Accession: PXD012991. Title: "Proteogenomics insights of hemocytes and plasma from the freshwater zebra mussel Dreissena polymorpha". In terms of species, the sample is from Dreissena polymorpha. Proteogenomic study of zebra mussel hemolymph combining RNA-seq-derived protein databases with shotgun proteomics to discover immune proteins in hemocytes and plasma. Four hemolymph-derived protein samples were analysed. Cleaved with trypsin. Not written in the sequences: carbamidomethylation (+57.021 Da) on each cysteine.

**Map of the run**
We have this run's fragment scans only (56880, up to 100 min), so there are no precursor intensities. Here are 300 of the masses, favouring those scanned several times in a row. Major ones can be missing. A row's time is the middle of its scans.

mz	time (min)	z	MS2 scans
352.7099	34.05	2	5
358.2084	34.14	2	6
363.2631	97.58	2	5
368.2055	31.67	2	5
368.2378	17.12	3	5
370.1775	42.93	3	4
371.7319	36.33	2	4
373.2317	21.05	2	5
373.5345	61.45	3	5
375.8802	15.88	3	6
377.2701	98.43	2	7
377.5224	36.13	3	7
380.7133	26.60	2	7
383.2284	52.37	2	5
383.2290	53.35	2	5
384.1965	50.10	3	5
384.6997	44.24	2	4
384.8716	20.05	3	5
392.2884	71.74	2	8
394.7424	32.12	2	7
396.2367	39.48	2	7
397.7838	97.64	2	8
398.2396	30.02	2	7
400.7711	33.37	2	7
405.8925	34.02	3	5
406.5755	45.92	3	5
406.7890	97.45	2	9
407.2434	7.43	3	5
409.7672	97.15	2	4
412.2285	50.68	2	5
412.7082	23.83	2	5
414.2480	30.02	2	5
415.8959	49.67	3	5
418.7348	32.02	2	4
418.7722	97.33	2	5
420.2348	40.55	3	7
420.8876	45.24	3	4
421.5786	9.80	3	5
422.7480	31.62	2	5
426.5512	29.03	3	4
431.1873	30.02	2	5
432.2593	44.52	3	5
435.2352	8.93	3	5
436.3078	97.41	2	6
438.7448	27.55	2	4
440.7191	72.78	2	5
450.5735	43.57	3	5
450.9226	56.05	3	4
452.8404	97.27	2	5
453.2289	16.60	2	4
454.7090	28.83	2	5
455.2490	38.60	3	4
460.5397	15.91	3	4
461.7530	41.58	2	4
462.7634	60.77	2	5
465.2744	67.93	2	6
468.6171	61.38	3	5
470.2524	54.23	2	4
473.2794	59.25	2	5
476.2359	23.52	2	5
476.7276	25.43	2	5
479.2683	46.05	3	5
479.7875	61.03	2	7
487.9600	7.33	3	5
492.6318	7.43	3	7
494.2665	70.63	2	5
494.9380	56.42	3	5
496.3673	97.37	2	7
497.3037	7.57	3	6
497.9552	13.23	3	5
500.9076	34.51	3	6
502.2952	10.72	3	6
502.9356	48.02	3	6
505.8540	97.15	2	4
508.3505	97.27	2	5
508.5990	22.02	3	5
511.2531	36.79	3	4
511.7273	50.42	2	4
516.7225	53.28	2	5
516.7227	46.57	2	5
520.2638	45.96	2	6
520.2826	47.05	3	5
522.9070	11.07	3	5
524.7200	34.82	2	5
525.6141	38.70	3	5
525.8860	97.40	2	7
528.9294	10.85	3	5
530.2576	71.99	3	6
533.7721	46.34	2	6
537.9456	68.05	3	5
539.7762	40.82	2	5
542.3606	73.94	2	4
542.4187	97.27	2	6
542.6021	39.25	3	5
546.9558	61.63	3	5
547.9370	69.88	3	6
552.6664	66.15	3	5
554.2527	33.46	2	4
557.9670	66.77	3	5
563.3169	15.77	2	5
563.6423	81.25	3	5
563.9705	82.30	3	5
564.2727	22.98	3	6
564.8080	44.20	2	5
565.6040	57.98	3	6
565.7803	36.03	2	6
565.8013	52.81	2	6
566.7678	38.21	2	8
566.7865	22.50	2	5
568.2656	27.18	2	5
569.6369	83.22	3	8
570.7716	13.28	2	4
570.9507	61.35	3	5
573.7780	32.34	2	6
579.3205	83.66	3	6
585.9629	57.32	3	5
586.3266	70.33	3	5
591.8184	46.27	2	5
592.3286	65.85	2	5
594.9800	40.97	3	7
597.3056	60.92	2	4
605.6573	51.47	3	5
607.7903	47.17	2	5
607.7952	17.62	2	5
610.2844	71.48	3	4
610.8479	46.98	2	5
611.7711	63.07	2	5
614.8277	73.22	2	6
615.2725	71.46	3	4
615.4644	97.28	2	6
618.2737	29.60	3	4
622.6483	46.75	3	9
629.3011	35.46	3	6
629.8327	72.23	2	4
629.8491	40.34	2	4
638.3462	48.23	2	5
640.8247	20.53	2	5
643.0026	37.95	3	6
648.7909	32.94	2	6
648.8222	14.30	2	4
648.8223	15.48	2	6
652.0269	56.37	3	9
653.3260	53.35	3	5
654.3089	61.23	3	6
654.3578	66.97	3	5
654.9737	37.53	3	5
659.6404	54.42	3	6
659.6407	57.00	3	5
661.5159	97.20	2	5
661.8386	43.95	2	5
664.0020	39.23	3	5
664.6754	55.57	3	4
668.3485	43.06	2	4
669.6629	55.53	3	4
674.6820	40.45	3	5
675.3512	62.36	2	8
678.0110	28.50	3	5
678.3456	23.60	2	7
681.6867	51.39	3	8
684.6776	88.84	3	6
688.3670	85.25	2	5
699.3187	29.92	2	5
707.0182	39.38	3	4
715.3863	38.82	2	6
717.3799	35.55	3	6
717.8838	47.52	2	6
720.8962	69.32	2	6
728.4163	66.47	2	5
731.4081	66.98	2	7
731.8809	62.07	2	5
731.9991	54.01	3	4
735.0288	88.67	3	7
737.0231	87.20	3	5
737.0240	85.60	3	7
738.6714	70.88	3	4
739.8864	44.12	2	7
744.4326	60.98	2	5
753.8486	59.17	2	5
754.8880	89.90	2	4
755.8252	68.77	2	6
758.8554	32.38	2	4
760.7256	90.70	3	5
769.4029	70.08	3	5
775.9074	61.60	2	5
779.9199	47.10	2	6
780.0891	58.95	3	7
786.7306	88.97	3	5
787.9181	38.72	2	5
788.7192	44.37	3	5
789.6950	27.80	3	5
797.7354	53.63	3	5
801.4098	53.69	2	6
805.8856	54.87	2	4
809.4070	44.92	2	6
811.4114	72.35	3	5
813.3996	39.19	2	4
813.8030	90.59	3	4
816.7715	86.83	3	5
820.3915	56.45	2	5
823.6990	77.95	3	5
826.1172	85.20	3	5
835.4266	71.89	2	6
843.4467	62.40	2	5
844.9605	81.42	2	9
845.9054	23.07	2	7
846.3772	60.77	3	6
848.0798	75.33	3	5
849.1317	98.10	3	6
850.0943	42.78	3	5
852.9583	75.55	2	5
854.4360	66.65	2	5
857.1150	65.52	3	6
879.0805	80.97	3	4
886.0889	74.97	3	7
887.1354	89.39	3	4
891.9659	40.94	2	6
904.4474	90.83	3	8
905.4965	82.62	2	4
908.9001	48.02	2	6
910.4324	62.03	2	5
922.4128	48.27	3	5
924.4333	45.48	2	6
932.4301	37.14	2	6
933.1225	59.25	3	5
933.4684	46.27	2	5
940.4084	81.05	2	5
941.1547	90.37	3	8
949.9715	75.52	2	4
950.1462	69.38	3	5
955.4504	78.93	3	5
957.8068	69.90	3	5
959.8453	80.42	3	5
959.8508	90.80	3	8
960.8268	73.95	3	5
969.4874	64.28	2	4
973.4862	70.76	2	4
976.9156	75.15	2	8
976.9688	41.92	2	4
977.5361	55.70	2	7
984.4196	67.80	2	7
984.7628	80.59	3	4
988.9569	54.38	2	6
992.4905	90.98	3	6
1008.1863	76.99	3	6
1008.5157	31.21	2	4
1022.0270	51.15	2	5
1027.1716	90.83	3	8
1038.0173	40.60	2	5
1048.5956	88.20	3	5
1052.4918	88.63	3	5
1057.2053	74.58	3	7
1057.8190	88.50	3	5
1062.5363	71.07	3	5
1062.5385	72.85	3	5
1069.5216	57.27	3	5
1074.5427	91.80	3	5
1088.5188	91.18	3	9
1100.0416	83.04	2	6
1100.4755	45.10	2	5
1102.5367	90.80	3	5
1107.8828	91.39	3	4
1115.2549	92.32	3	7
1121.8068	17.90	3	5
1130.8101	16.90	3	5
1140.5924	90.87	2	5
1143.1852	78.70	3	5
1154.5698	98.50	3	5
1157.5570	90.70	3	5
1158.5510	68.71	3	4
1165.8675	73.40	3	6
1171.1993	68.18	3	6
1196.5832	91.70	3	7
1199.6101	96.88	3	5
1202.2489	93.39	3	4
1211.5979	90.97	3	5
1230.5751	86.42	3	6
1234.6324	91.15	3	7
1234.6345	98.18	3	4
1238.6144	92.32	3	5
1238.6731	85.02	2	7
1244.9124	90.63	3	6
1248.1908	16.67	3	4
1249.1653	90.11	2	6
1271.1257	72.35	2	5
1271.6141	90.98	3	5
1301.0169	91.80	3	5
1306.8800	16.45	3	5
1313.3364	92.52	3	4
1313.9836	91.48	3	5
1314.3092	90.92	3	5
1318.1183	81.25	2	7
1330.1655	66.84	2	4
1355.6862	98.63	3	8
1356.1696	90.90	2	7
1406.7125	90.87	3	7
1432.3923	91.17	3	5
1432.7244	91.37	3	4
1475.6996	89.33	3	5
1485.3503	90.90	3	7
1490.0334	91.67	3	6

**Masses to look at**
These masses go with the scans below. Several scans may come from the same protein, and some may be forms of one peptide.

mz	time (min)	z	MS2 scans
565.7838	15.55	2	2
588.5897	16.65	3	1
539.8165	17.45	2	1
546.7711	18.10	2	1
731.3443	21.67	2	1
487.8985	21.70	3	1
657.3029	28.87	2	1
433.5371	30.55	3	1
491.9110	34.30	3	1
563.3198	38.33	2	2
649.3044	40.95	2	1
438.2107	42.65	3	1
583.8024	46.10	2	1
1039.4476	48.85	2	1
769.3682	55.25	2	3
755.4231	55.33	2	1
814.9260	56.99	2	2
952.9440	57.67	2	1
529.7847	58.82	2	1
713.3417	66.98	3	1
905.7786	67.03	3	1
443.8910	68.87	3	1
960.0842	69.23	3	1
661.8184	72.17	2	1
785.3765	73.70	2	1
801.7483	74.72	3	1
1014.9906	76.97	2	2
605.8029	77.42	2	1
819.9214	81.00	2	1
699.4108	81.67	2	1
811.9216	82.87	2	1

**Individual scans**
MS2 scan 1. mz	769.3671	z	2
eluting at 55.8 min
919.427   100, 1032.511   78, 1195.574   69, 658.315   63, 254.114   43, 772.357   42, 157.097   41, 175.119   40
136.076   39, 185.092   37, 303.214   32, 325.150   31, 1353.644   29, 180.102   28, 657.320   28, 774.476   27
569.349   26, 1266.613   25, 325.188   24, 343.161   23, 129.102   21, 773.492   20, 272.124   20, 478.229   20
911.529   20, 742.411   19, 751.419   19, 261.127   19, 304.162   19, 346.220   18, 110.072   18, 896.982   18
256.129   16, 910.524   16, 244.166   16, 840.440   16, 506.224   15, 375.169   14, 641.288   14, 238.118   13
Explained peaks: 175.119: y1 +R; 304.162: y2 +E; 658.315: y5 +PQE; 772.357: y6 +N; 919.427: y7 +F; 1032.511: y8 +L; 1195.574: y9 +Y; 1266.613: y10 +A; 1353.644: y11 +S; 185.092: b2 +SP; 272.124: b3 +S; 343.161: b4 +A; 506.224: b5 +Y; 641.288: y5-NH3; 254.114: b3-H2O; 325.150: b4-H2O; 157.097: a2; 478.229: a5; 238.118: int PSA-H2O; 256.129: int PSA; 136.076: Y immonium
Shortlist: {"SPSAYLFNPQEER": "very high"}

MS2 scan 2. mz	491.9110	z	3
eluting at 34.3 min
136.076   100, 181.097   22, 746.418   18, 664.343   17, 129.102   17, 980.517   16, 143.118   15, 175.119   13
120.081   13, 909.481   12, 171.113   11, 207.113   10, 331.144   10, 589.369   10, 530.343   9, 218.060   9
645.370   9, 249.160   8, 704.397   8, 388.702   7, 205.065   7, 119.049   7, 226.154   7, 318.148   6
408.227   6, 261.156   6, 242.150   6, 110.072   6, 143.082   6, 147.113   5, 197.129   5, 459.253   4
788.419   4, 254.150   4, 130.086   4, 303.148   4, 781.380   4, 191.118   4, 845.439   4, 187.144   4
Explained peaks: 147.113: y1 +K; 530.343: y4 +QVR; 645.370: y5 +D; 746.418: y6 +T; 909.481: y7 +Y; 980.517: y8 +A; 129.102: y1-H2O; 130.086: y1-NH3; 242.150: int GIA; 331.144: int CGI; 136.076: Y immonium
Shortlist: {"YCGIAYTDQVRK": "very high"}

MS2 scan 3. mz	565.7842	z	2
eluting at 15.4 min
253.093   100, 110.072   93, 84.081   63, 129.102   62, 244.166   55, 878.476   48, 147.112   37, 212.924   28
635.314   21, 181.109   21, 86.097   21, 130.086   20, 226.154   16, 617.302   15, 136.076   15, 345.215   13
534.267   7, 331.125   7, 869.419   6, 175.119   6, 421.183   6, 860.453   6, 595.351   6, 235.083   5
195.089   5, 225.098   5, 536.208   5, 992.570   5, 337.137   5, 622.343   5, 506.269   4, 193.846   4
Explained peaks: 147.112: y1 +K; 244.166: y2 +P; 345.215: y3 +T; 595.351: y5 +HL; 878.476: y8 +PAD; 253.093: b2 +HD; 421.183: b4 +PA; 536.208: b5 +D; 337.137: b6^2 +H; 129.102: y1-H2O; 130.086: y1-NH3; 226.154: y2-H2O; 235.083: b2-H2O; 225.098: a2; 534.267: int PADHL; 635.314: int PADHLT; 84.081: K-NH3 immonium; 86.097: L/I immonium; 110.072: H immonium
Shortlist: {"HDPADHLTPK": "very high"}

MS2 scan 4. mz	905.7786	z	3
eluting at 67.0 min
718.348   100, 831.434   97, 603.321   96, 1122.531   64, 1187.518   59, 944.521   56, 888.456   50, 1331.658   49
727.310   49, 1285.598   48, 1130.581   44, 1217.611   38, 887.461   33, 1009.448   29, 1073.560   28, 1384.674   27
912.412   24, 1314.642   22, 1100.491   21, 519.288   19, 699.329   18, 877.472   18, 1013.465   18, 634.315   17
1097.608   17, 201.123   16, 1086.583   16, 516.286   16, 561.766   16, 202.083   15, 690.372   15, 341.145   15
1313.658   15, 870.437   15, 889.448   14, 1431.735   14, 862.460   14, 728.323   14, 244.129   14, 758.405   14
Explained peaks: 516.286: y4; 603.321: y5 +S; 718.348: y6 +D; 831.434: y7 +L; 944.521: y8 +L; 1073.560: y9 +E; 1130.581: y10 +G; 1217.611: y11 +S; 1331.658: y12 +N; 727.310: b6; 1009.448: b9 +PAN; 1122.531: b10 +L; 561.766: b10^2; 1285.598: b11 +Y; 1384.674: b12 +V; 1313.658: y12-H2O; 1314.642: y12-NH3; 202.083: int NS
Shortlist: {"AEQNFHPANLYVNSGELLDSNINR": "very high"}

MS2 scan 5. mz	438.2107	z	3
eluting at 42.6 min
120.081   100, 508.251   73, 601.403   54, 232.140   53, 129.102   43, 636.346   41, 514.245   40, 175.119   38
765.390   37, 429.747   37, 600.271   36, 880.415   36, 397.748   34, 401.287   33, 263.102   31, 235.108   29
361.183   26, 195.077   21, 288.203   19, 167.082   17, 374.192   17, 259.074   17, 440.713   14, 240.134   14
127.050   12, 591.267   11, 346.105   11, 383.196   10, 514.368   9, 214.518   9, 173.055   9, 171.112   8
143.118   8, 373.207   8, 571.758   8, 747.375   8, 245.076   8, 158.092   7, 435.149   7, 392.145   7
Explained peaks: 175.119: y1 +R; 232.140: y2 +G; 361.183: y3 +E; 508.251: y4 +F; 636.346: y5 +K; 765.390: y6 +E; 383.196: y6^2; 880.415: y7 +D; 440.713: y7^2; 514.245: y8^2 +F; 571.758: y9^2 +D; 600.271: y10^2 +G; 171.112: b2 +IG; 158.092: y1-NH3; 747.375: y6-H2O; 374.192: y6-H2O^2; 591.267: y10-H2O^2; 143.118: a2; 173.055: int GD; 235.108: int DF-CO; 245.076: int DE; 263.102: int DF; 392.145: int FDE; 435.149: int GDFD; 120.081: F immonium
Shortlist: {"IGDFDEKFEGR": "very high"}

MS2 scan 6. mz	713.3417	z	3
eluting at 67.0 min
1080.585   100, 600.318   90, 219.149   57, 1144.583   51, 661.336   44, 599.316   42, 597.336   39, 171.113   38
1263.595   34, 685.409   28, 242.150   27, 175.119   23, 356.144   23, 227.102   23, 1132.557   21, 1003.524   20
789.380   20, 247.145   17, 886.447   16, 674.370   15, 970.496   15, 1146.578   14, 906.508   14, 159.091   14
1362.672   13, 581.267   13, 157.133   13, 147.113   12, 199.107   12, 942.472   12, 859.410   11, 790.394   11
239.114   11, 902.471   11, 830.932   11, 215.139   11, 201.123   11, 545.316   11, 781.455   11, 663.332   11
Explained peaks: 175.119: y1 +R; 545.316: y5; 674.370: y6 +E; 789.380: y7 +D; 902.471: y8 +I; 1003.524: y9 +T; 1132.557: y10 +E; 1263.595: y11 +M; 1362.672: y12 +V; 859.410: y15^2 +PEE; 247.145: b2 +FV; 219.149: a2; 356.144: int PEE
Shortlist: {"FVSSPEEVMETIDEGKANR": "very high"}

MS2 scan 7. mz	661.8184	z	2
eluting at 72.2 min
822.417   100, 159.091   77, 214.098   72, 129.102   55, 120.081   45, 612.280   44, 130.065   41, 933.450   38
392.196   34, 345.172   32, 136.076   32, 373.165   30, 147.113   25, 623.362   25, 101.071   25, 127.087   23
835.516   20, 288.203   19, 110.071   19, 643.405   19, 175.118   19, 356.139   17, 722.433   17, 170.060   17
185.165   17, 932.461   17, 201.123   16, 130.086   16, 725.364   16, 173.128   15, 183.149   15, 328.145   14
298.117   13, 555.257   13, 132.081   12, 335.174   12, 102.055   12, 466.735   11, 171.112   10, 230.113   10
Explained peaks: 147.113: y1 +K; 335.174: y3 +GM; 392.196: y4 +G; 555.257: y5 +Y; 612.280: y6 +G; 725.364: y7 +L; 822.417: y8 +P; 373.165: b2 +WW; 129.102: y1-H2O; 130.086: y1-NH3; 933.450: y9-NH3; 345.172: a2; 171.112: int LG; 101.071: Q immonium; 136.076: Y immonium; 159.091: W immonium
Shortlist: {"WWQPLGYGGMK": "very high"}

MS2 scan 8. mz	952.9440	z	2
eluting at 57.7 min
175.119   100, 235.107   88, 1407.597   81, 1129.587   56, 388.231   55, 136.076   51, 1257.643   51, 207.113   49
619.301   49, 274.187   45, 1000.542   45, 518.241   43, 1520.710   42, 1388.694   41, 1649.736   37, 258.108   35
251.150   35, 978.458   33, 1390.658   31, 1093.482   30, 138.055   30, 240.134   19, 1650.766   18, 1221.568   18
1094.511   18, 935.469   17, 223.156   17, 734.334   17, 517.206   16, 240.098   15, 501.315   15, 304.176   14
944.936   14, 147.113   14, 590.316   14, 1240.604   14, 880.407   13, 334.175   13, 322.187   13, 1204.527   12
Explained peaks: 175.119: y1 +R; 388.231: y4 +AAA; 501.315: y5 +I; 1000.542: y9; 1129.587: y10 +E; 1257.643: y11 +Q; 1388.694: y12 +M; 517.206: b4
Shortlist: {"MEQQMQEQEELIAAAR": "high"}
Probable second peptide in the scan: KQELGEQDMIDELSDR/2 at m/z 953.45, with 619.301: y5; 734.334: y6; 978.458: y8; 1093.482: y9; 1649.736: y14

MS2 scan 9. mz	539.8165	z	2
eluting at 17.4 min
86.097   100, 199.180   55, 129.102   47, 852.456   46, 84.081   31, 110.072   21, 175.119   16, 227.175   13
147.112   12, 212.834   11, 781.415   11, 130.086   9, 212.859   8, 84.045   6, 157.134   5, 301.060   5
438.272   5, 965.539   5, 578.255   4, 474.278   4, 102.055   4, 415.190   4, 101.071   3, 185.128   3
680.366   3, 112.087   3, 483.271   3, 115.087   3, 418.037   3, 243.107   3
Explained peaks: 147.112: y1 +K; 438.272: y3 +YK; 680.366: y5 +NQ; 781.415: y6 +T; 852.456: y7 +A; 965.539: y8 +I; 483.271: y8^2; 227.175: b2 +II; 129.102: y1-H2O; 130.086: y1-NH3; 199.180: a2; 157.134: int IA-CO; 185.128: int IA; 243.107: int NQ; 415.190: int ATNQ; 84.045: Q-NH3 immonium; 84.081: K-NH3 immonium; 86.097: L/I immonium; 101.071: Q immonium
Shortlist: {"IIATNQYKK": "very high"}

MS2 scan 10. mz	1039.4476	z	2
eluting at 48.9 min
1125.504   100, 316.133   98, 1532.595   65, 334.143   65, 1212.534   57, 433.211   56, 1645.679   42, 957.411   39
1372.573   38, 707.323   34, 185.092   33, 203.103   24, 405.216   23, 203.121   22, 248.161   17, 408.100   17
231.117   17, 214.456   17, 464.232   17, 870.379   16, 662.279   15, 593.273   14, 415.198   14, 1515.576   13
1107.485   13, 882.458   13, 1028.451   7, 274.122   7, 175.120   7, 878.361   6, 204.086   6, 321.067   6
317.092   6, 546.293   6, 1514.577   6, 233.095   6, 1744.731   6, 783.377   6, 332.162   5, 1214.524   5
Explained peaks: 248.161: y2 +TK; 464.232: y4 +SE; 593.273: y5 +E; 707.323: y6 +N; 870.379: y7 +Y; 957.411: y8 +S; 1028.451: y9 +A; 1125.504: y10 +P; 1212.534: y11 +S; 1372.573: y12 +C; 1532.595: y13 +C; 1645.679: y14 +I; 1744.731: y15 +V; 203.103: b2 +TT; 334.143: b3 +M; 433.211: b4 +V; 546.293: b5 +I; 1107.485: y10-H2O; 1514.577: y13-H2O; 1515.576: y13-NH3; 185.092: b2-H2O; 316.133: b3-H2O; 415.198: b4-H2O; 405.216: a4; 203.121: int MV-CO; 231.117: int MV; 233.095: int TM; 274.122: int IC; 321.067: int CC; 332.162: int TMV; 408.100: int CCS; 662.279: int PASYNE
Shortlist: {"TTMVICCSPASYNESETK": "very high"}

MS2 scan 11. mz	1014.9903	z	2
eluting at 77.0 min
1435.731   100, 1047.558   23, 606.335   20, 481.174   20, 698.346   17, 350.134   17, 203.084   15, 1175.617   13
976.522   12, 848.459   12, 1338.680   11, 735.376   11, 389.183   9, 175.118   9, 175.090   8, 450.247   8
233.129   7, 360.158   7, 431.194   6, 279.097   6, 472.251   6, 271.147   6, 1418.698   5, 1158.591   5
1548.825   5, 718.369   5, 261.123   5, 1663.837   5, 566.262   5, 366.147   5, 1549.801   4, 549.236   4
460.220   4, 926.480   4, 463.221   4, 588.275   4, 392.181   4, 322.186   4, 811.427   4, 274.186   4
Explained peaks: 175.118: y1 +R; 322.186: y2 +F; 450.247: y3 +Q; 606.335: y5 +GV; 735.376: y6 +E; 848.459: y7 +L; 976.522: y8 +Q; 1047.558: y9 +A; 1175.617: y10 +Q; 1338.680: y11 +Y; 1435.731: y12 +P; 718.369: y12^2; 1548.825: y13 +L; 1663.837: y14 +D; 203.084: b2 +MA; 366.147: b3 +Y; 481.174: b4 +D; 1158.591: y10-NH3; 1418.698: y12-NH3; 175.090: a2; 233.129: int PY-CO; 261.123: int PY; 279.097: int YD; 350.134: int AYD; 389.183: int PYQ; 392.181: int YDL; 460.220: int PYQA; 463.221: int AYDL; 588.275: int PYQAQ
Shortlist: {"MAYDLPYQAQLEGVQFR": "high"}

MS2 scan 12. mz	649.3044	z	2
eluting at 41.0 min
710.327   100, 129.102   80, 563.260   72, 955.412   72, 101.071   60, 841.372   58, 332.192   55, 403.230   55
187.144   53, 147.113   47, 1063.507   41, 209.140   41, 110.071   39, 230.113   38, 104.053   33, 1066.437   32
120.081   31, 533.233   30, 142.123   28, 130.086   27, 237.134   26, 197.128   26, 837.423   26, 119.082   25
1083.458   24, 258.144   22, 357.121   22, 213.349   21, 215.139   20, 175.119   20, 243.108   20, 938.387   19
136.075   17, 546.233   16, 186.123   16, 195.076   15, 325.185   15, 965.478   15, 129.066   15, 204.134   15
Explained peaks: 147.113: y1 +K; 332.192: y3 +GQ; 403.230: y4 +A; 563.260: y5 +C; 710.327: y6 +F; 841.372: y7 +M; 955.412: y8 +N; 215.139: b2 +LT; 129.102: y1-H2O; 130.086: y1-NH3; 258.144: y2-NH3; 546.233: y5-NH3; 938.387: y8-NH3; 1066.437: y9-NH3; 197.128: b2-H2O; 325.185: b3-H2O; 187.144: a2; 129.066: int AG; 230.113: int TQ; 243.108: int QN; 101.071: Q immonium; 104.053: M immonium; 120.081: F immonium
Shortlist: {"LTQNMFCAGQK": "very high"}

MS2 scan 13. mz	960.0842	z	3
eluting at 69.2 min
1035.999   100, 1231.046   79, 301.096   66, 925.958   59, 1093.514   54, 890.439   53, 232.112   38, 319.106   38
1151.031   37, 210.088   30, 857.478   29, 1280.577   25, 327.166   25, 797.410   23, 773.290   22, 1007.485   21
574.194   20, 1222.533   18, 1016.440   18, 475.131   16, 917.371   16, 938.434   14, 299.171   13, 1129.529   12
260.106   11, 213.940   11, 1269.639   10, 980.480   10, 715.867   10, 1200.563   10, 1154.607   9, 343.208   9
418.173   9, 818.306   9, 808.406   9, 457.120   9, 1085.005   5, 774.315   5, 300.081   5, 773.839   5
Explained peaks: 857.478: y7; 715.867: y12^2; 797.410: y13^2 +Y; 890.439: y15^2 +GE; 925.958: y16^2 +A; 1007.485: y17^2 +Y; 1035.999: y18^2 +G; 1093.514: y19^2 +D; 1151.031: y20^2 +D; 1231.046: y21^2 +C; 1280.577: y22^2 +V; 319.106: b3 +GTC; 418.173: b4 +V; 1154.607: y10-NH3; 1085.005: y19-NH3^2; 1222.533: y21-NH3^2; 301.096: b3-H2O; 232.112: int CV-CO; 260.106: int CV
Shortlist: {"GTCVCDDGYAGEYCVASRPLPMMLR": "high"}

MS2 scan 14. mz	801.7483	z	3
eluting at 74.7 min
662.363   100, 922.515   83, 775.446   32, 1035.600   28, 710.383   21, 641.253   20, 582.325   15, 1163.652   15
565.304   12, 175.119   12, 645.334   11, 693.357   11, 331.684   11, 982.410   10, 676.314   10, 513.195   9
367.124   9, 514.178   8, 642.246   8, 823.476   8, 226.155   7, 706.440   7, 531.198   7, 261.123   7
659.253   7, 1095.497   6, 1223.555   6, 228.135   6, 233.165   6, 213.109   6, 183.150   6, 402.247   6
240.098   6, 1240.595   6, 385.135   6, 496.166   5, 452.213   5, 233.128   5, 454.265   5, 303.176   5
Explained peaks: 175.119: y1 +R; 303.176: y2 +Q; 402.247: y3 +V; 565.304: y4 +Y; 662.363: y5 +P; 331.684: y5^2; 775.446: y6 +L; 922.515: y7 +F; 1035.600: y8 +I; 1163.652: y9 +Q; 582.325: y9^2; 531.198: b5; 659.253: b6 +Q; 1240.595: b11; 645.334: y5-NH3; 385.135: b4-NH3; 513.195: b5-H2O; 514.178: b5-NH3; 641.253: b6-H2O; 642.246: b6-NH3; 982.410: b9-NH3; 1095.497: b10-NH3; 1223.555: b11-NH3; 676.314: b12-NH3^2; 226.155: int PK; 228.135: int VQ; 233.128: int PY-CO; 261.123: int PY; 454.265: int PKDL; 710.383: int PKDLQQ
Shortlist: {"QGSEEQPKDLQQIFLPYVQR": "very high"}

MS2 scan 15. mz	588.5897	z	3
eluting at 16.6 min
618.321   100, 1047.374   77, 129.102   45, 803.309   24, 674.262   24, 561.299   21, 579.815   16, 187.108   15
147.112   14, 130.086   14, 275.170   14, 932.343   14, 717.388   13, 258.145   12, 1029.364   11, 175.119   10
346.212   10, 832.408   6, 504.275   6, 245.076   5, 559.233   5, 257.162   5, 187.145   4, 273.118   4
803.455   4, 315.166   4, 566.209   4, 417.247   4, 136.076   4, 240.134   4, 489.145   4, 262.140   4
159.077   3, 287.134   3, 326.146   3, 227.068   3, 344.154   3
Explained peaks: 147.112: y1 +K; 275.170: y2 +Q; 346.212: y3 +A; 417.247: y4 +A; 504.275: y5 +S; 561.299: y6 +G; 618.321: y7 +G; 717.388: y8 +V; 832.408: y9 +D; 315.166: b3 +KGE; 559.233: b5 +ED; 674.262: b6 +D; 803.309: b7 +E; 932.343: b8 +E; 1047.374: b9 +D; 129.102: y1-H2O; 130.086: y1-NH3; 257.162: y2-H2O; 258.145: y2-NH3; 1029.364: b9-H2O; 159.077: int SA; 227.068: int ED-H2O; 245.076: int ED; 273.118: int GGSA; 287.134: int GSAA; 489.145: int EEDD
Shortlist: {"KGEEDDEEDVGGSAAQK": "very high"}

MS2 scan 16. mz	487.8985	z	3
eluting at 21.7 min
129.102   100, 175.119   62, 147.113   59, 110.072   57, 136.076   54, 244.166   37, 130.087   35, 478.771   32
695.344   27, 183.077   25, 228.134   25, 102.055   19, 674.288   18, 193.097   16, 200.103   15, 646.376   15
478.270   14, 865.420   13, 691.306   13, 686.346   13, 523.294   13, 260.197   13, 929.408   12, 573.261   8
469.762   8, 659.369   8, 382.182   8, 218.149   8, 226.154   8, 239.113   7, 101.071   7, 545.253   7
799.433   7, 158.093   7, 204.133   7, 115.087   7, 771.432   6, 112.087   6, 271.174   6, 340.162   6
Explained peaks: 147.113: y1 +K; 244.166: y2 +P; 523.294: y5 +AAH; 695.344: y7 +GD; 929.408: y9 +SM(ox); 200.103: b2 +AQ; 129.102: y1-H2O; 130.087: y1-NH3; 226.154: y2-H2O; 183.077: b2-NH3; 239.113: b3-H2O; 101.071: Q immonium; 110.072: H immonium; 136.076: Y immonium
Shortlist: {"AQGYISM(ox)GDAAHPK": "high"}

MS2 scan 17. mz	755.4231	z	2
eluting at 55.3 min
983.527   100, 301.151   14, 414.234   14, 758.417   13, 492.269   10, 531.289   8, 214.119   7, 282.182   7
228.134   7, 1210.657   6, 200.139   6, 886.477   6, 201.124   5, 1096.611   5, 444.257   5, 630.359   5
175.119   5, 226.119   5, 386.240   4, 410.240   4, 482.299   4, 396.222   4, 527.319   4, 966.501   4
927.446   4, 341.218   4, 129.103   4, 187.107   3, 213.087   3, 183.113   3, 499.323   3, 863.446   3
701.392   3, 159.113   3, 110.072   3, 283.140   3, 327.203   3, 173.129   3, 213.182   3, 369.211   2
Explained peaks: 175.119: y1 +R; 444.257: y4 +PAT; 531.289: y5 +S; 630.359: y6 +V; 701.392: y7 +A; 758.417: y8 +G; 886.477: y9 +Q; 983.527: y10 +P; 492.269: y10^2; 1096.611: y11 +L; 1210.657: y12 +N; 201.124: b2 +IS; 414.234: b4 +VN; 527.319: b5 +L; 966.501: y10-NH3; 183.113: b2-H2O; 282.182: b3-H2O; 396.222: b4-H2O; 173.129: a2; 386.240: a4; 499.323: a5; 159.113: int SV-CO; 187.107: int SV; 200.139: int NL-CO; 214.119: int VN; 226.119: int PQ; 228.134: int NL; 283.140: int PQG; 301.151: int SVN; 327.203: int VNL
Shortlist: {"ISVNLPQGAVSPATR": "very high"}

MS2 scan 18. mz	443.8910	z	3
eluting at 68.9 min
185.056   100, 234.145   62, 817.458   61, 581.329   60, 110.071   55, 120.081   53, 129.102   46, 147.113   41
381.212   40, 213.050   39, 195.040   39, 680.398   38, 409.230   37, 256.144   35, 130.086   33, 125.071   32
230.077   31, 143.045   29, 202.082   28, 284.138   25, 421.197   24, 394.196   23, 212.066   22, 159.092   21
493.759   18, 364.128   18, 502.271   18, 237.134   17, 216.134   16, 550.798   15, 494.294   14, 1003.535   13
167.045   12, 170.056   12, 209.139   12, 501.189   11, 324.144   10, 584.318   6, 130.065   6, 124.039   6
Explained peaks: 147.113: y1 +K; 234.145: y2 +S; 381.212: y3 +F; 494.294: y4 +L; 581.329: y5 +S; 680.398: y6 +V; 817.458: y7 +H; 409.230: y7^2; 1003.535: y8 +W; 502.271: y8^2; 550.798: y9^2 +P; 230.077: b2 +DN; 129.102: y1-H2O; 130.086: y1-NH3; 216.134: y2-H2O; 493.759: y8-NH3^2; 212.066: b2-H2O; 213.050: b2-NH3; 202.082: a2; 209.139: int HV-CO; 237.134: int HV; 256.144: int PW-CO; 284.138: int PW; 324.144: int WH; 421.197: int PWH; 110.071: H immonium; 120.081: F immonium; 159.092: W immonium
Shortlist: {"DNPWHVSLFSK": "very high"}

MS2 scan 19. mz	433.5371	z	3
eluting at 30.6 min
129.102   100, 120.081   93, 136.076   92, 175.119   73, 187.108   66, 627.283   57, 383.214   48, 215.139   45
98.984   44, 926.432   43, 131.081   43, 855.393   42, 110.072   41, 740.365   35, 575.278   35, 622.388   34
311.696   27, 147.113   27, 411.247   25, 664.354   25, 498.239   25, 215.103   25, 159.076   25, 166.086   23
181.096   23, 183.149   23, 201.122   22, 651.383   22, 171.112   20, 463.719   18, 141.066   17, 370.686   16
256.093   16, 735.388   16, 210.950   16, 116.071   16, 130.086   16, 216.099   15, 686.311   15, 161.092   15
Explained peaks: 175.119: y1 +R; 383.214: y3 +HA; 498.239: y4 +D; 627.283: y5 +E; 740.365: y6 +I; 370.686: y6^2; 855.393: y7 +D; 926.432: y8 +A; 463.719: y8^2; 159.076: b2 +AS; 141.066: b2-H2O; 256.093: b3-H2O; 131.081: a2; 110.072: H immonium
Shortlist: {"ASDVADIEDHAR": "very high"}

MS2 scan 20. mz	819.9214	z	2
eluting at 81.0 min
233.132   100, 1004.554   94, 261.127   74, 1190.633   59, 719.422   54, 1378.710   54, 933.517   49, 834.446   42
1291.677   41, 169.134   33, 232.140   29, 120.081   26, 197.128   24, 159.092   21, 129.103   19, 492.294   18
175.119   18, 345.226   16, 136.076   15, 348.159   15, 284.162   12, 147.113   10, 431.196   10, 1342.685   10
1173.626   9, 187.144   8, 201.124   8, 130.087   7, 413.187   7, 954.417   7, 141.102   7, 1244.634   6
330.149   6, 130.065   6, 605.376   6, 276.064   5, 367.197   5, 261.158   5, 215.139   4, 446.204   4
Explained peaks: 175.119: y1 +R; 232.140: y2 +G; 345.226: y3 +I; 492.294: y4 +F; 605.376: y5 +L; 719.422: y6 +N; 834.446: y7 +D; 933.517: y8 +V; 1004.554: y9 +A; 1190.633: y10 +W; 1291.677: y11 +T; 1378.710: y12 +S; 261.127: b2 +M(ox)L; 348.159: b3 +S; 197.128: b2-CH4SO; 284.162: b3-CH4SO; 330.149: b3-H2O; 431.196: b4-H2O; 233.132: a2; 201.124: int LS; 261.158: int LF; 446.204: int STWA; 120.081: F immonium; 159.092: W immonium
Shortlist: {"M(ox)LSTWAVDNLFIGR": "very high"}

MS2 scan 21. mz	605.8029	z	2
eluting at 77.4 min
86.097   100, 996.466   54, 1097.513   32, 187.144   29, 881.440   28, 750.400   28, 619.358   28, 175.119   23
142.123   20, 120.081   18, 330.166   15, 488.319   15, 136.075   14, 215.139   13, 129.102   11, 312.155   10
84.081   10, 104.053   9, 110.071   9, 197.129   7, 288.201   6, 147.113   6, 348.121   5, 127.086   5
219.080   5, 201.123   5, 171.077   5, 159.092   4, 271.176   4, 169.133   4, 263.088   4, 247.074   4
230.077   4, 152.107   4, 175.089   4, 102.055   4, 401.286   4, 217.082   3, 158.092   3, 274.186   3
Explained peaks: 175.119: y1 +R; 288.201: y2 +L; 401.286: y3 +L; 488.319: y4 +S; 619.358: y5 +M; 750.400: y6 +M; 881.440: y7 +M; 996.466: y8 +D; 1097.513: y9 +T; 215.139: b2 +IT; 330.166: b3 +D; 158.092: y1-NH3; 271.176: y2-NH3; 197.129: b2-H2O; 312.155: b3-H2O; 187.144: a2; 201.123: int SL; 217.082: int TD; 219.080: int MS; 247.074: int DM; 263.088: int MM; 348.121: int TDM; 86.097: L/I immonium; 104.053: M immonium
Shortlist: {"ITDMMMSLLR": "very high"}

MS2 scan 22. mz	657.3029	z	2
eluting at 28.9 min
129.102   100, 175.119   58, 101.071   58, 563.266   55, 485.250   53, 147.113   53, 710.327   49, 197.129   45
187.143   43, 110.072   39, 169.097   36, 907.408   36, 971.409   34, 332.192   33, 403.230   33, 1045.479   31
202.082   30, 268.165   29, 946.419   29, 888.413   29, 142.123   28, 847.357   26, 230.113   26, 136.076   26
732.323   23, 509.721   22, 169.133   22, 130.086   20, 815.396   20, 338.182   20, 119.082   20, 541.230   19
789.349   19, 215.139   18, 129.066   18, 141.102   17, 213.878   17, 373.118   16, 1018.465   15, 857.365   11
Compared with scan 12, this peptide measures about 16.00 Da heavier. Shared peaks include scan 12's b2, y1, y3, y4, y5 and y6. Shifted by that mass: that scan's y7 to 857.365, y8 to 971.409.
Explained peaks: 147.113: y1 +K; 332.192: y3 +GQ; 403.230: y4 +A; 563.266: y5 +C; 710.327: y6 +F; 857.365: y7 +M(ox); 971.409: y8 +N; 215.139: b2 +LT; 129.102: y1-H2O; 130.086: y1-NH3; 907.408: y8-CH4SO; 197.129: b2-H2O; 187.143: a2; 101.071: Q immonium
Shortlist: {"LTQNM(ox)FCAGQK": "very high"}

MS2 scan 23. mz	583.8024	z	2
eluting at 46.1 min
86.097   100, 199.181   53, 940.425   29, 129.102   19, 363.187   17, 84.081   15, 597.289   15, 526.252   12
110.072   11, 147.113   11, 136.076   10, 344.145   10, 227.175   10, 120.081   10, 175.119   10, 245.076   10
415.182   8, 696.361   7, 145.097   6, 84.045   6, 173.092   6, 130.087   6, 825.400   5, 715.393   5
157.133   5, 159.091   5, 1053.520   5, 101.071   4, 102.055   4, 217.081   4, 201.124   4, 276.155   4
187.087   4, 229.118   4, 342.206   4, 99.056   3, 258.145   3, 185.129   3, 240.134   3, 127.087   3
Explained peaks: 147.113: y1 +K; 276.155: y2 +E; 363.187: y3 +S; 526.252: y4 +Y; 597.289: y5 +A; 696.361: y6 +V; 825.400: y7 +E; 940.425: y8 +D; 1053.520: y9 +L; 227.175: b2 +LL; 342.206: b3 +D; 129.102: y1-H2O; 130.087: y1-NH3; 258.145: y2-H2O; 199.181: a2; 201.124: int LD-CO; 217.081: int SE; 229.118: int LD; 245.076: int DE; 344.145: int DEV; 415.182: int DEVA; 84.045: E-H2O immonium; 84.081: K-NH3 immonium; 86.097: L/I immonium; 102.055: E immonium; 136.076: Y immonium
Shortlist: {"LLDEVAYSEK": "very high"}

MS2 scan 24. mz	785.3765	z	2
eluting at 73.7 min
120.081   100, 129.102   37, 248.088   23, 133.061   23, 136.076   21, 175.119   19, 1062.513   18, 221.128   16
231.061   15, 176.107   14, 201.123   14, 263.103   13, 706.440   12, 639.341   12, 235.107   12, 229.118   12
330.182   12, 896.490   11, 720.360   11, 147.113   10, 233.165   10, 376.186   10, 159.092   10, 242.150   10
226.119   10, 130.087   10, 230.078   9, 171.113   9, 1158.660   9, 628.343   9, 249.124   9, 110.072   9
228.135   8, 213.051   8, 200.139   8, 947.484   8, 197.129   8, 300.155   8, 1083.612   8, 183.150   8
Explained peaks: 133.061: y1 +N; 248.088: y2 +D; 249.124: b2 +FT; 720.360: b6; 947.484: b8 +NI; 1062.513: b9 +D; 230.078: y2-H2O; 231.061: y2-NH3; 221.128: a2; 376.186: int IDF; 120.081: F immonium
Shortlist: {"FTDEKVNIDFLDN": "very high"}

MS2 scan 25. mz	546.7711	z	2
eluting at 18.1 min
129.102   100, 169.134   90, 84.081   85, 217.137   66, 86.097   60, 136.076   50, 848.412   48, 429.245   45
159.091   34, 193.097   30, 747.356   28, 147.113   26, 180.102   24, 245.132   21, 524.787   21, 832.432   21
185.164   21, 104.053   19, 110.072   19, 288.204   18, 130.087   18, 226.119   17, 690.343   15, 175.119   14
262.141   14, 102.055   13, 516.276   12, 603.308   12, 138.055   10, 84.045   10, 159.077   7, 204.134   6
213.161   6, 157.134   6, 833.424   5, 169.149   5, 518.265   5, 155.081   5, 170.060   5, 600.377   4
Explained peaks: 147.113: y1 +K; 204.134: y2 +G; 429.245: y4 +PQ; 516.276: y5 +S; 603.308: y6 +S; 690.343: y7 +S; 747.356: y8 +G; 848.412: y9 +T; 245.132: b2 +LM; 129.102: y1-H2O; 130.087: y1-NH3; 217.137: a2; 84.045: Q-NH3 immonium; 84.081: K-NH3 immonium; 86.097: L/I immonium; 104.053: M immonium
Shortlist: {"LMTGSSSPQGK": "very high"}

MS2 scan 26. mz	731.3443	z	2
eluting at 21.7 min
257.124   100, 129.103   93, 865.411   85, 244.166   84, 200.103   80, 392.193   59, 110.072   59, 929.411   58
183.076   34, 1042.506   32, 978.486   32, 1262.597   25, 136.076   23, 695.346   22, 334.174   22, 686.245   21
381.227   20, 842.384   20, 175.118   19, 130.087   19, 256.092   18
Same neutral mass as scan 16, in a different charge state and at about the same time. The peaks in common include that scan's b2, y2, y7 and y9.
Explained peaks: 244.166: y2 +PK; 381.227: y3 +H; 695.346: y7; 842.384: y8 +M(ox); 929.411: y9 +S; 1042.506: y10 +I; 1262.597: y12 +GY; 200.103: b2 +AQ; 257.124: b3 +G; 129.103: y1-H2O; 130.087: y1-NH3; 865.411: y9-CH4SO; 183.076: b2-NH3; 334.174: int GYI; 110.072: H immonium; 136.076: Y immonium
Shortlist: {"AQGYISM(ox)GDAAHPK": "very high"}

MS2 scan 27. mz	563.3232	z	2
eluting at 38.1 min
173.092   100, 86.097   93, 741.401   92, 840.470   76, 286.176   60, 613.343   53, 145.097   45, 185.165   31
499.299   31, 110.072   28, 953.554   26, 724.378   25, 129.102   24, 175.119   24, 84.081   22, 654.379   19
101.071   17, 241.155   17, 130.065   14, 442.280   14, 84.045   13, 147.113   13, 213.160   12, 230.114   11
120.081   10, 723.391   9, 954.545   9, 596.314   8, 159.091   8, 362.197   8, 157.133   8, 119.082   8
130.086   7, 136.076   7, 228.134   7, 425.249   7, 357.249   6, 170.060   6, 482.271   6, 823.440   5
Explained peaks: 175.119: y1 +R; 442.280: y4 +PGL; 499.299: y5 +G; 613.343: y6 +N; 741.401: y7 +Q; 840.470: y8 +V; 953.554: y9 +L; 173.092: b2 +TA; 286.176: b3 +L; 425.249: y4-NH3; 482.271: y5-NH3; 596.314: y6-NH3; 724.378: y7-NH3; 823.440: y8-NH3; 145.097: a2; 185.165: int LV-CO; 213.160: int LV; 228.134: int VQ; 84.045: Q-NH3 immonium; 86.097: L/I immonium; 101.071: Q immonium
Shortlist: {"TALVQNGPGLR": "very high"}

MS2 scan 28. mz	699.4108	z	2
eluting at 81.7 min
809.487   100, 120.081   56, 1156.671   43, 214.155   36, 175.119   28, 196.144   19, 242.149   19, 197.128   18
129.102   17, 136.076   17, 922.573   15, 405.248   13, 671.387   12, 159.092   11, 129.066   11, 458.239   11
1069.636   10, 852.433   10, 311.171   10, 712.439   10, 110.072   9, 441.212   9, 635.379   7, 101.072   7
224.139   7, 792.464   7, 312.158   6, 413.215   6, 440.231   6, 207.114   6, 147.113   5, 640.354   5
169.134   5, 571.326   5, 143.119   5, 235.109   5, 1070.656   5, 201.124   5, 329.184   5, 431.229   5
Explained peaks: 175.119: y1 +R; 712.439: y6; 809.487: y7 +P; 405.248: y7^2; 922.573: y8 +L; 1069.636: y9 +F; 1156.671: y10 +S; 635.379: y11^2 +I; 242.149: b2 +QI; 329.184: b3 +S; 792.464: y7-NH3; 224.139: b2-H2O; 311.171: b3-H2O; 312.158: b3-NH3; 458.239: b4-H2O; 571.326: b5-H2O; 101.072: a1; 214.155: a2; 169.134: int PV-CO; 197.128: int PV; 201.124: int IS; 207.114: int SF-CO; 235.109: int SF; 120.081: F immonium
Shortlist: {"QISFLPPVILDR": "very high"}

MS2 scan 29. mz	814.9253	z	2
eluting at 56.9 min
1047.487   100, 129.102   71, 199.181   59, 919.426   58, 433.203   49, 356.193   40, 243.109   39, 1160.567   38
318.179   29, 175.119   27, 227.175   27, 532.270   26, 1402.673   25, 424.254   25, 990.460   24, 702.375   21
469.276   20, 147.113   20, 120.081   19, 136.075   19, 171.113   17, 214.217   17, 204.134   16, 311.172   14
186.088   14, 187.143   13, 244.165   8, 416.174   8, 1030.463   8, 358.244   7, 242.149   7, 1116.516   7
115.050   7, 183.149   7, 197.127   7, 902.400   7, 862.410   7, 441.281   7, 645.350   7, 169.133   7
Explained peaks: 147.113: y1 +K; 204.134: y2 +G; 318.179: y3 +N; 433.203: y4 +D; 532.270: y5 +V; 645.350: y6 +L; 702.375: y7 +G; 862.410: y8 +C; 919.426: y9 +G; 990.460: y10 +A; 1047.487: y11 +G; 1160.567: y12 +L; 1402.673: y15 +GGQ; 227.175: b2 +IL; 469.276: b5 +GGQ; 129.102: y1-H2O; 416.174: y4-NH3; 902.400: y9-NH3; 1030.463: y11-NH3; 199.181: a2; 441.281: a5; 115.050: int GG; 171.113: int LG; 186.088: int GQ; 242.149: int QL; 243.109: int GGQ; 356.193: int LGGQ
Shortlist: {"ILGGQLGAGCGLVDNGK": "very high"}

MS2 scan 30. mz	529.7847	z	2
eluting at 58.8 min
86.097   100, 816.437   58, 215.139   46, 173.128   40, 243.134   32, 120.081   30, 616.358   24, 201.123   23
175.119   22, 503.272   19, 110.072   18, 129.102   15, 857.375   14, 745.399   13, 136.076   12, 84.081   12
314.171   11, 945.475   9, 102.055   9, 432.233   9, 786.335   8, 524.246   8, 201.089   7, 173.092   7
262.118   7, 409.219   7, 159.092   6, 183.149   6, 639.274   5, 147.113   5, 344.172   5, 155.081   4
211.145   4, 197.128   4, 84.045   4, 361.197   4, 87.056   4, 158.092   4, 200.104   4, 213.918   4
Explained peaks: 175.119: y1 +R; 361.197: y2 +W; 432.233: y3 +A; 503.272: y4 +A; 616.358: y5 +L; 745.399: y6 +E; 816.437: y7 +A; 945.475: y8 +E; 243.134: b2 +LE; 314.171: b3 +A; 158.092: y1-NH3; 344.172: y2-NH3; 215.139: a2; 173.092: int EA-CO; 201.089: int EA; 84.045: E-H2O immonium; 86.097: L/I immonium; 102.055: E immonium; 159.092: W immonium
Shortlist: {"LEAELAAWR": "very high"}

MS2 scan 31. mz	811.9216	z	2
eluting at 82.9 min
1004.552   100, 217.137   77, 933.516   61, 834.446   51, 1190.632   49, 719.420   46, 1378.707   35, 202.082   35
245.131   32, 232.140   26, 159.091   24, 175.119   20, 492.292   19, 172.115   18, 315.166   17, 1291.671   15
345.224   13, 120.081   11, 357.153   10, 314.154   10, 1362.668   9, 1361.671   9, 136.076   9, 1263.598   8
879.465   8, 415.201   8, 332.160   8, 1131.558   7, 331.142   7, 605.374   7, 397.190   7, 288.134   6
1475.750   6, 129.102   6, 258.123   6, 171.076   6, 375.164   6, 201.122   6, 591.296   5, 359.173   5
Against scan 20, this peptide measures about 16.00 Da lighter. The peaks in common include scan 20's y5, y6, y7, y8, y9, y10, y11 and y12. Shifted by that mass: that scan's b2 to 245.131, b3 to 332.160.
Explained peaks: 175.119: y1 +R; 232.140: y2 +G; 345.224: y3 +I; 492.292: y4 +F; 605.374: y5 +L; 719.420: y6 +N; 834.446: y7 +D; 933.516: y8 +V; 1004.552: y9 +A; 1190.632: y10 +W; 1291.671: y11 +T; 1378.707: y12 +S; 245.131: b2 +ML; 332.160: b3 +S; 1131.558: b10; 1361.671: y12-NH3; 314.154: b3-H2O; 415.201: b4-H2O; 217.137: a2; 201.122: int LS; 258.123: int WA; 288.134: int TW; 357.153: int STW-H2O; 359.173: int TWA; 375.164: int STW; 120.081: F immonium; 159.091: W immonium; 1362.668: y12-NH3 iso1
Shortlist: {"MLSTWAVDNLFIGR": "very high"}

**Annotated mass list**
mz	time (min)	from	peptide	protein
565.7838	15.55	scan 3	HDPADHLTPK	Reelin (A0A9D4FR46)
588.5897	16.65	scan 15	KGEEDDEEDVGGSAAQK	Kinesin-like protein (A0A9D4FG70)
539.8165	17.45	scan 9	IIATNQYKK	Neutral ceramidase (A0A9D4RM88)
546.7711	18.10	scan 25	LMTGSSSPQGK	Uncharacterized protein (A0A9D4GNJ1)
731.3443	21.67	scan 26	AQGYISM(ox)GDAAHPK	Uncharacterized protein (A0A9D4GNJ1)
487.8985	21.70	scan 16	AQGYISM(ox)GDAAHPK	Uncharacterized protein (A0A9D4GNJ1)
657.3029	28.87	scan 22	LTQNM(ox)FCAGQK	Uncharacterized protein (A0A9D4GNJ1)
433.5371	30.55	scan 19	ASDVADIEDHAR	Gamma-soluble NSF attachment protein (A0A9D4II96)
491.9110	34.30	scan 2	YCGIAYTDQVRK	Uncharacterized protein (A0A9D4GNJ1)
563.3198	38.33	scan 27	TALVQNGPGLR	Reelin (A0A9D4FR46)
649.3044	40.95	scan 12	LTQNMFCAGQK	Uncharacterized protein (A0A9D4GNJ1)
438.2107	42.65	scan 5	IGDFDEKFEGR	Uncharacterized protein (A0A9D4GNJ1)
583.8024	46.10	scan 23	LLDEVAYSEK	Proteasome subunit alpha type (A0A9D4KEQ4)
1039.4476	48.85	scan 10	TTMVICCSPASYNESETK	Kinesin-like protein (A0A9D4FG70)
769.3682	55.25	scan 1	SPSAYLFNPQEER	Neutral ceramidase (A0A9D4RM88)
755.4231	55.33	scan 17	ISVNLPQGAVSPATR	Reelin (A0A9D4FR46)
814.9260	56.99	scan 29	ILGGQLGAGCGLVDNGK	Reelin (A0A9D4FR46)
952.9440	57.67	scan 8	MEQQMQEQEELIAAAR	Kinesin-like protein (A0A9D4FG70)
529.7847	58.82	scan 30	LEAELAAWR	Kinesin-like protein (A0A9D4FG70)
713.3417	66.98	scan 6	FVSSPEEVMETIDEGKANR	Kinesin-like protein (A0A9D4FG70)
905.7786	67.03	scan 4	AEQNFHPANLYVNSGELLDSNINR	Neutral ceramidase (A0A9D4RM88)
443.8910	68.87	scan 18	DNPWHVSLFSK	Uncharacterized protein (A0A9D4GNJ1)
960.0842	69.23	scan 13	GTCVCDDGYAGEYCVASRPLPMMLR	Reelin (A0A9D4FR46)
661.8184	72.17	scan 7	WWQPLGYGGMK	Reelin (A0A9D4FR46)
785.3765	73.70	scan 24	FTDEKVNIDFLDN	Uncharacterized protein (A0A9D4GNJ1)
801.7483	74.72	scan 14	QGSEEQPKDLQQIFLPYVQR	Uncharacterized protein (A0A9D4GNJ1)
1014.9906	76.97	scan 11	MAYDLPYQAQLEGVQFR	Reelin (A0A9D4FR46)
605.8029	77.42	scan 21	ITDMMMSLLR	Kinesin-like protein (A0A9D4FG70)
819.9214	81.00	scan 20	M(ox)LSTWAVDNLFIGR	Reelin (A0A9D4FR46)
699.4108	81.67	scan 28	QISFLPPVILDR	Neutral ceramidase (A0A9D4RM88)
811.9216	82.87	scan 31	MLSTWAVDNLFIGR	Reelin (A0A9D4FR46)

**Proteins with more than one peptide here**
- Scans 1, 4, 9 and 28: 4 peptides of Neutral ceramidase (DPMN_035704, A0A9D4RM88). These scans cover residues 158-194, 323-331 and 556-567 of its 745 residues.
- Scans 2, 5, 12, 14, 16, 18, 22, 24, 25 and 26: 8 peptides of Uncharacterized protein (DPMN_121836, A0A9D4GNJ1). These scans cover residues 32-42, 163-174, 177-201, 305-315, 324-343, 357-367 and 430-442 of its 442 residues.
- Scans 3, 7, 11, 13, 17, 20, 27, 29 and 31: 8 peptides of Reelin (DPMN_131701, A0A9D4FR46). These scans cover residues 262-278, 375-385, 527-541, 580-604, 737-750, 1762-1772, 2204-2213 and 2215-2231 of its 2271 residues.
- Scans 6, 8, 10, 15, 21 and 30: 6 peptides of Kinesin-like protein (DPMN_149554, A0A9D4FG70). These scans cover residues 184-202, 309-326, 374-382, 461-476, 563-572 and 829-845 of its 970 residues.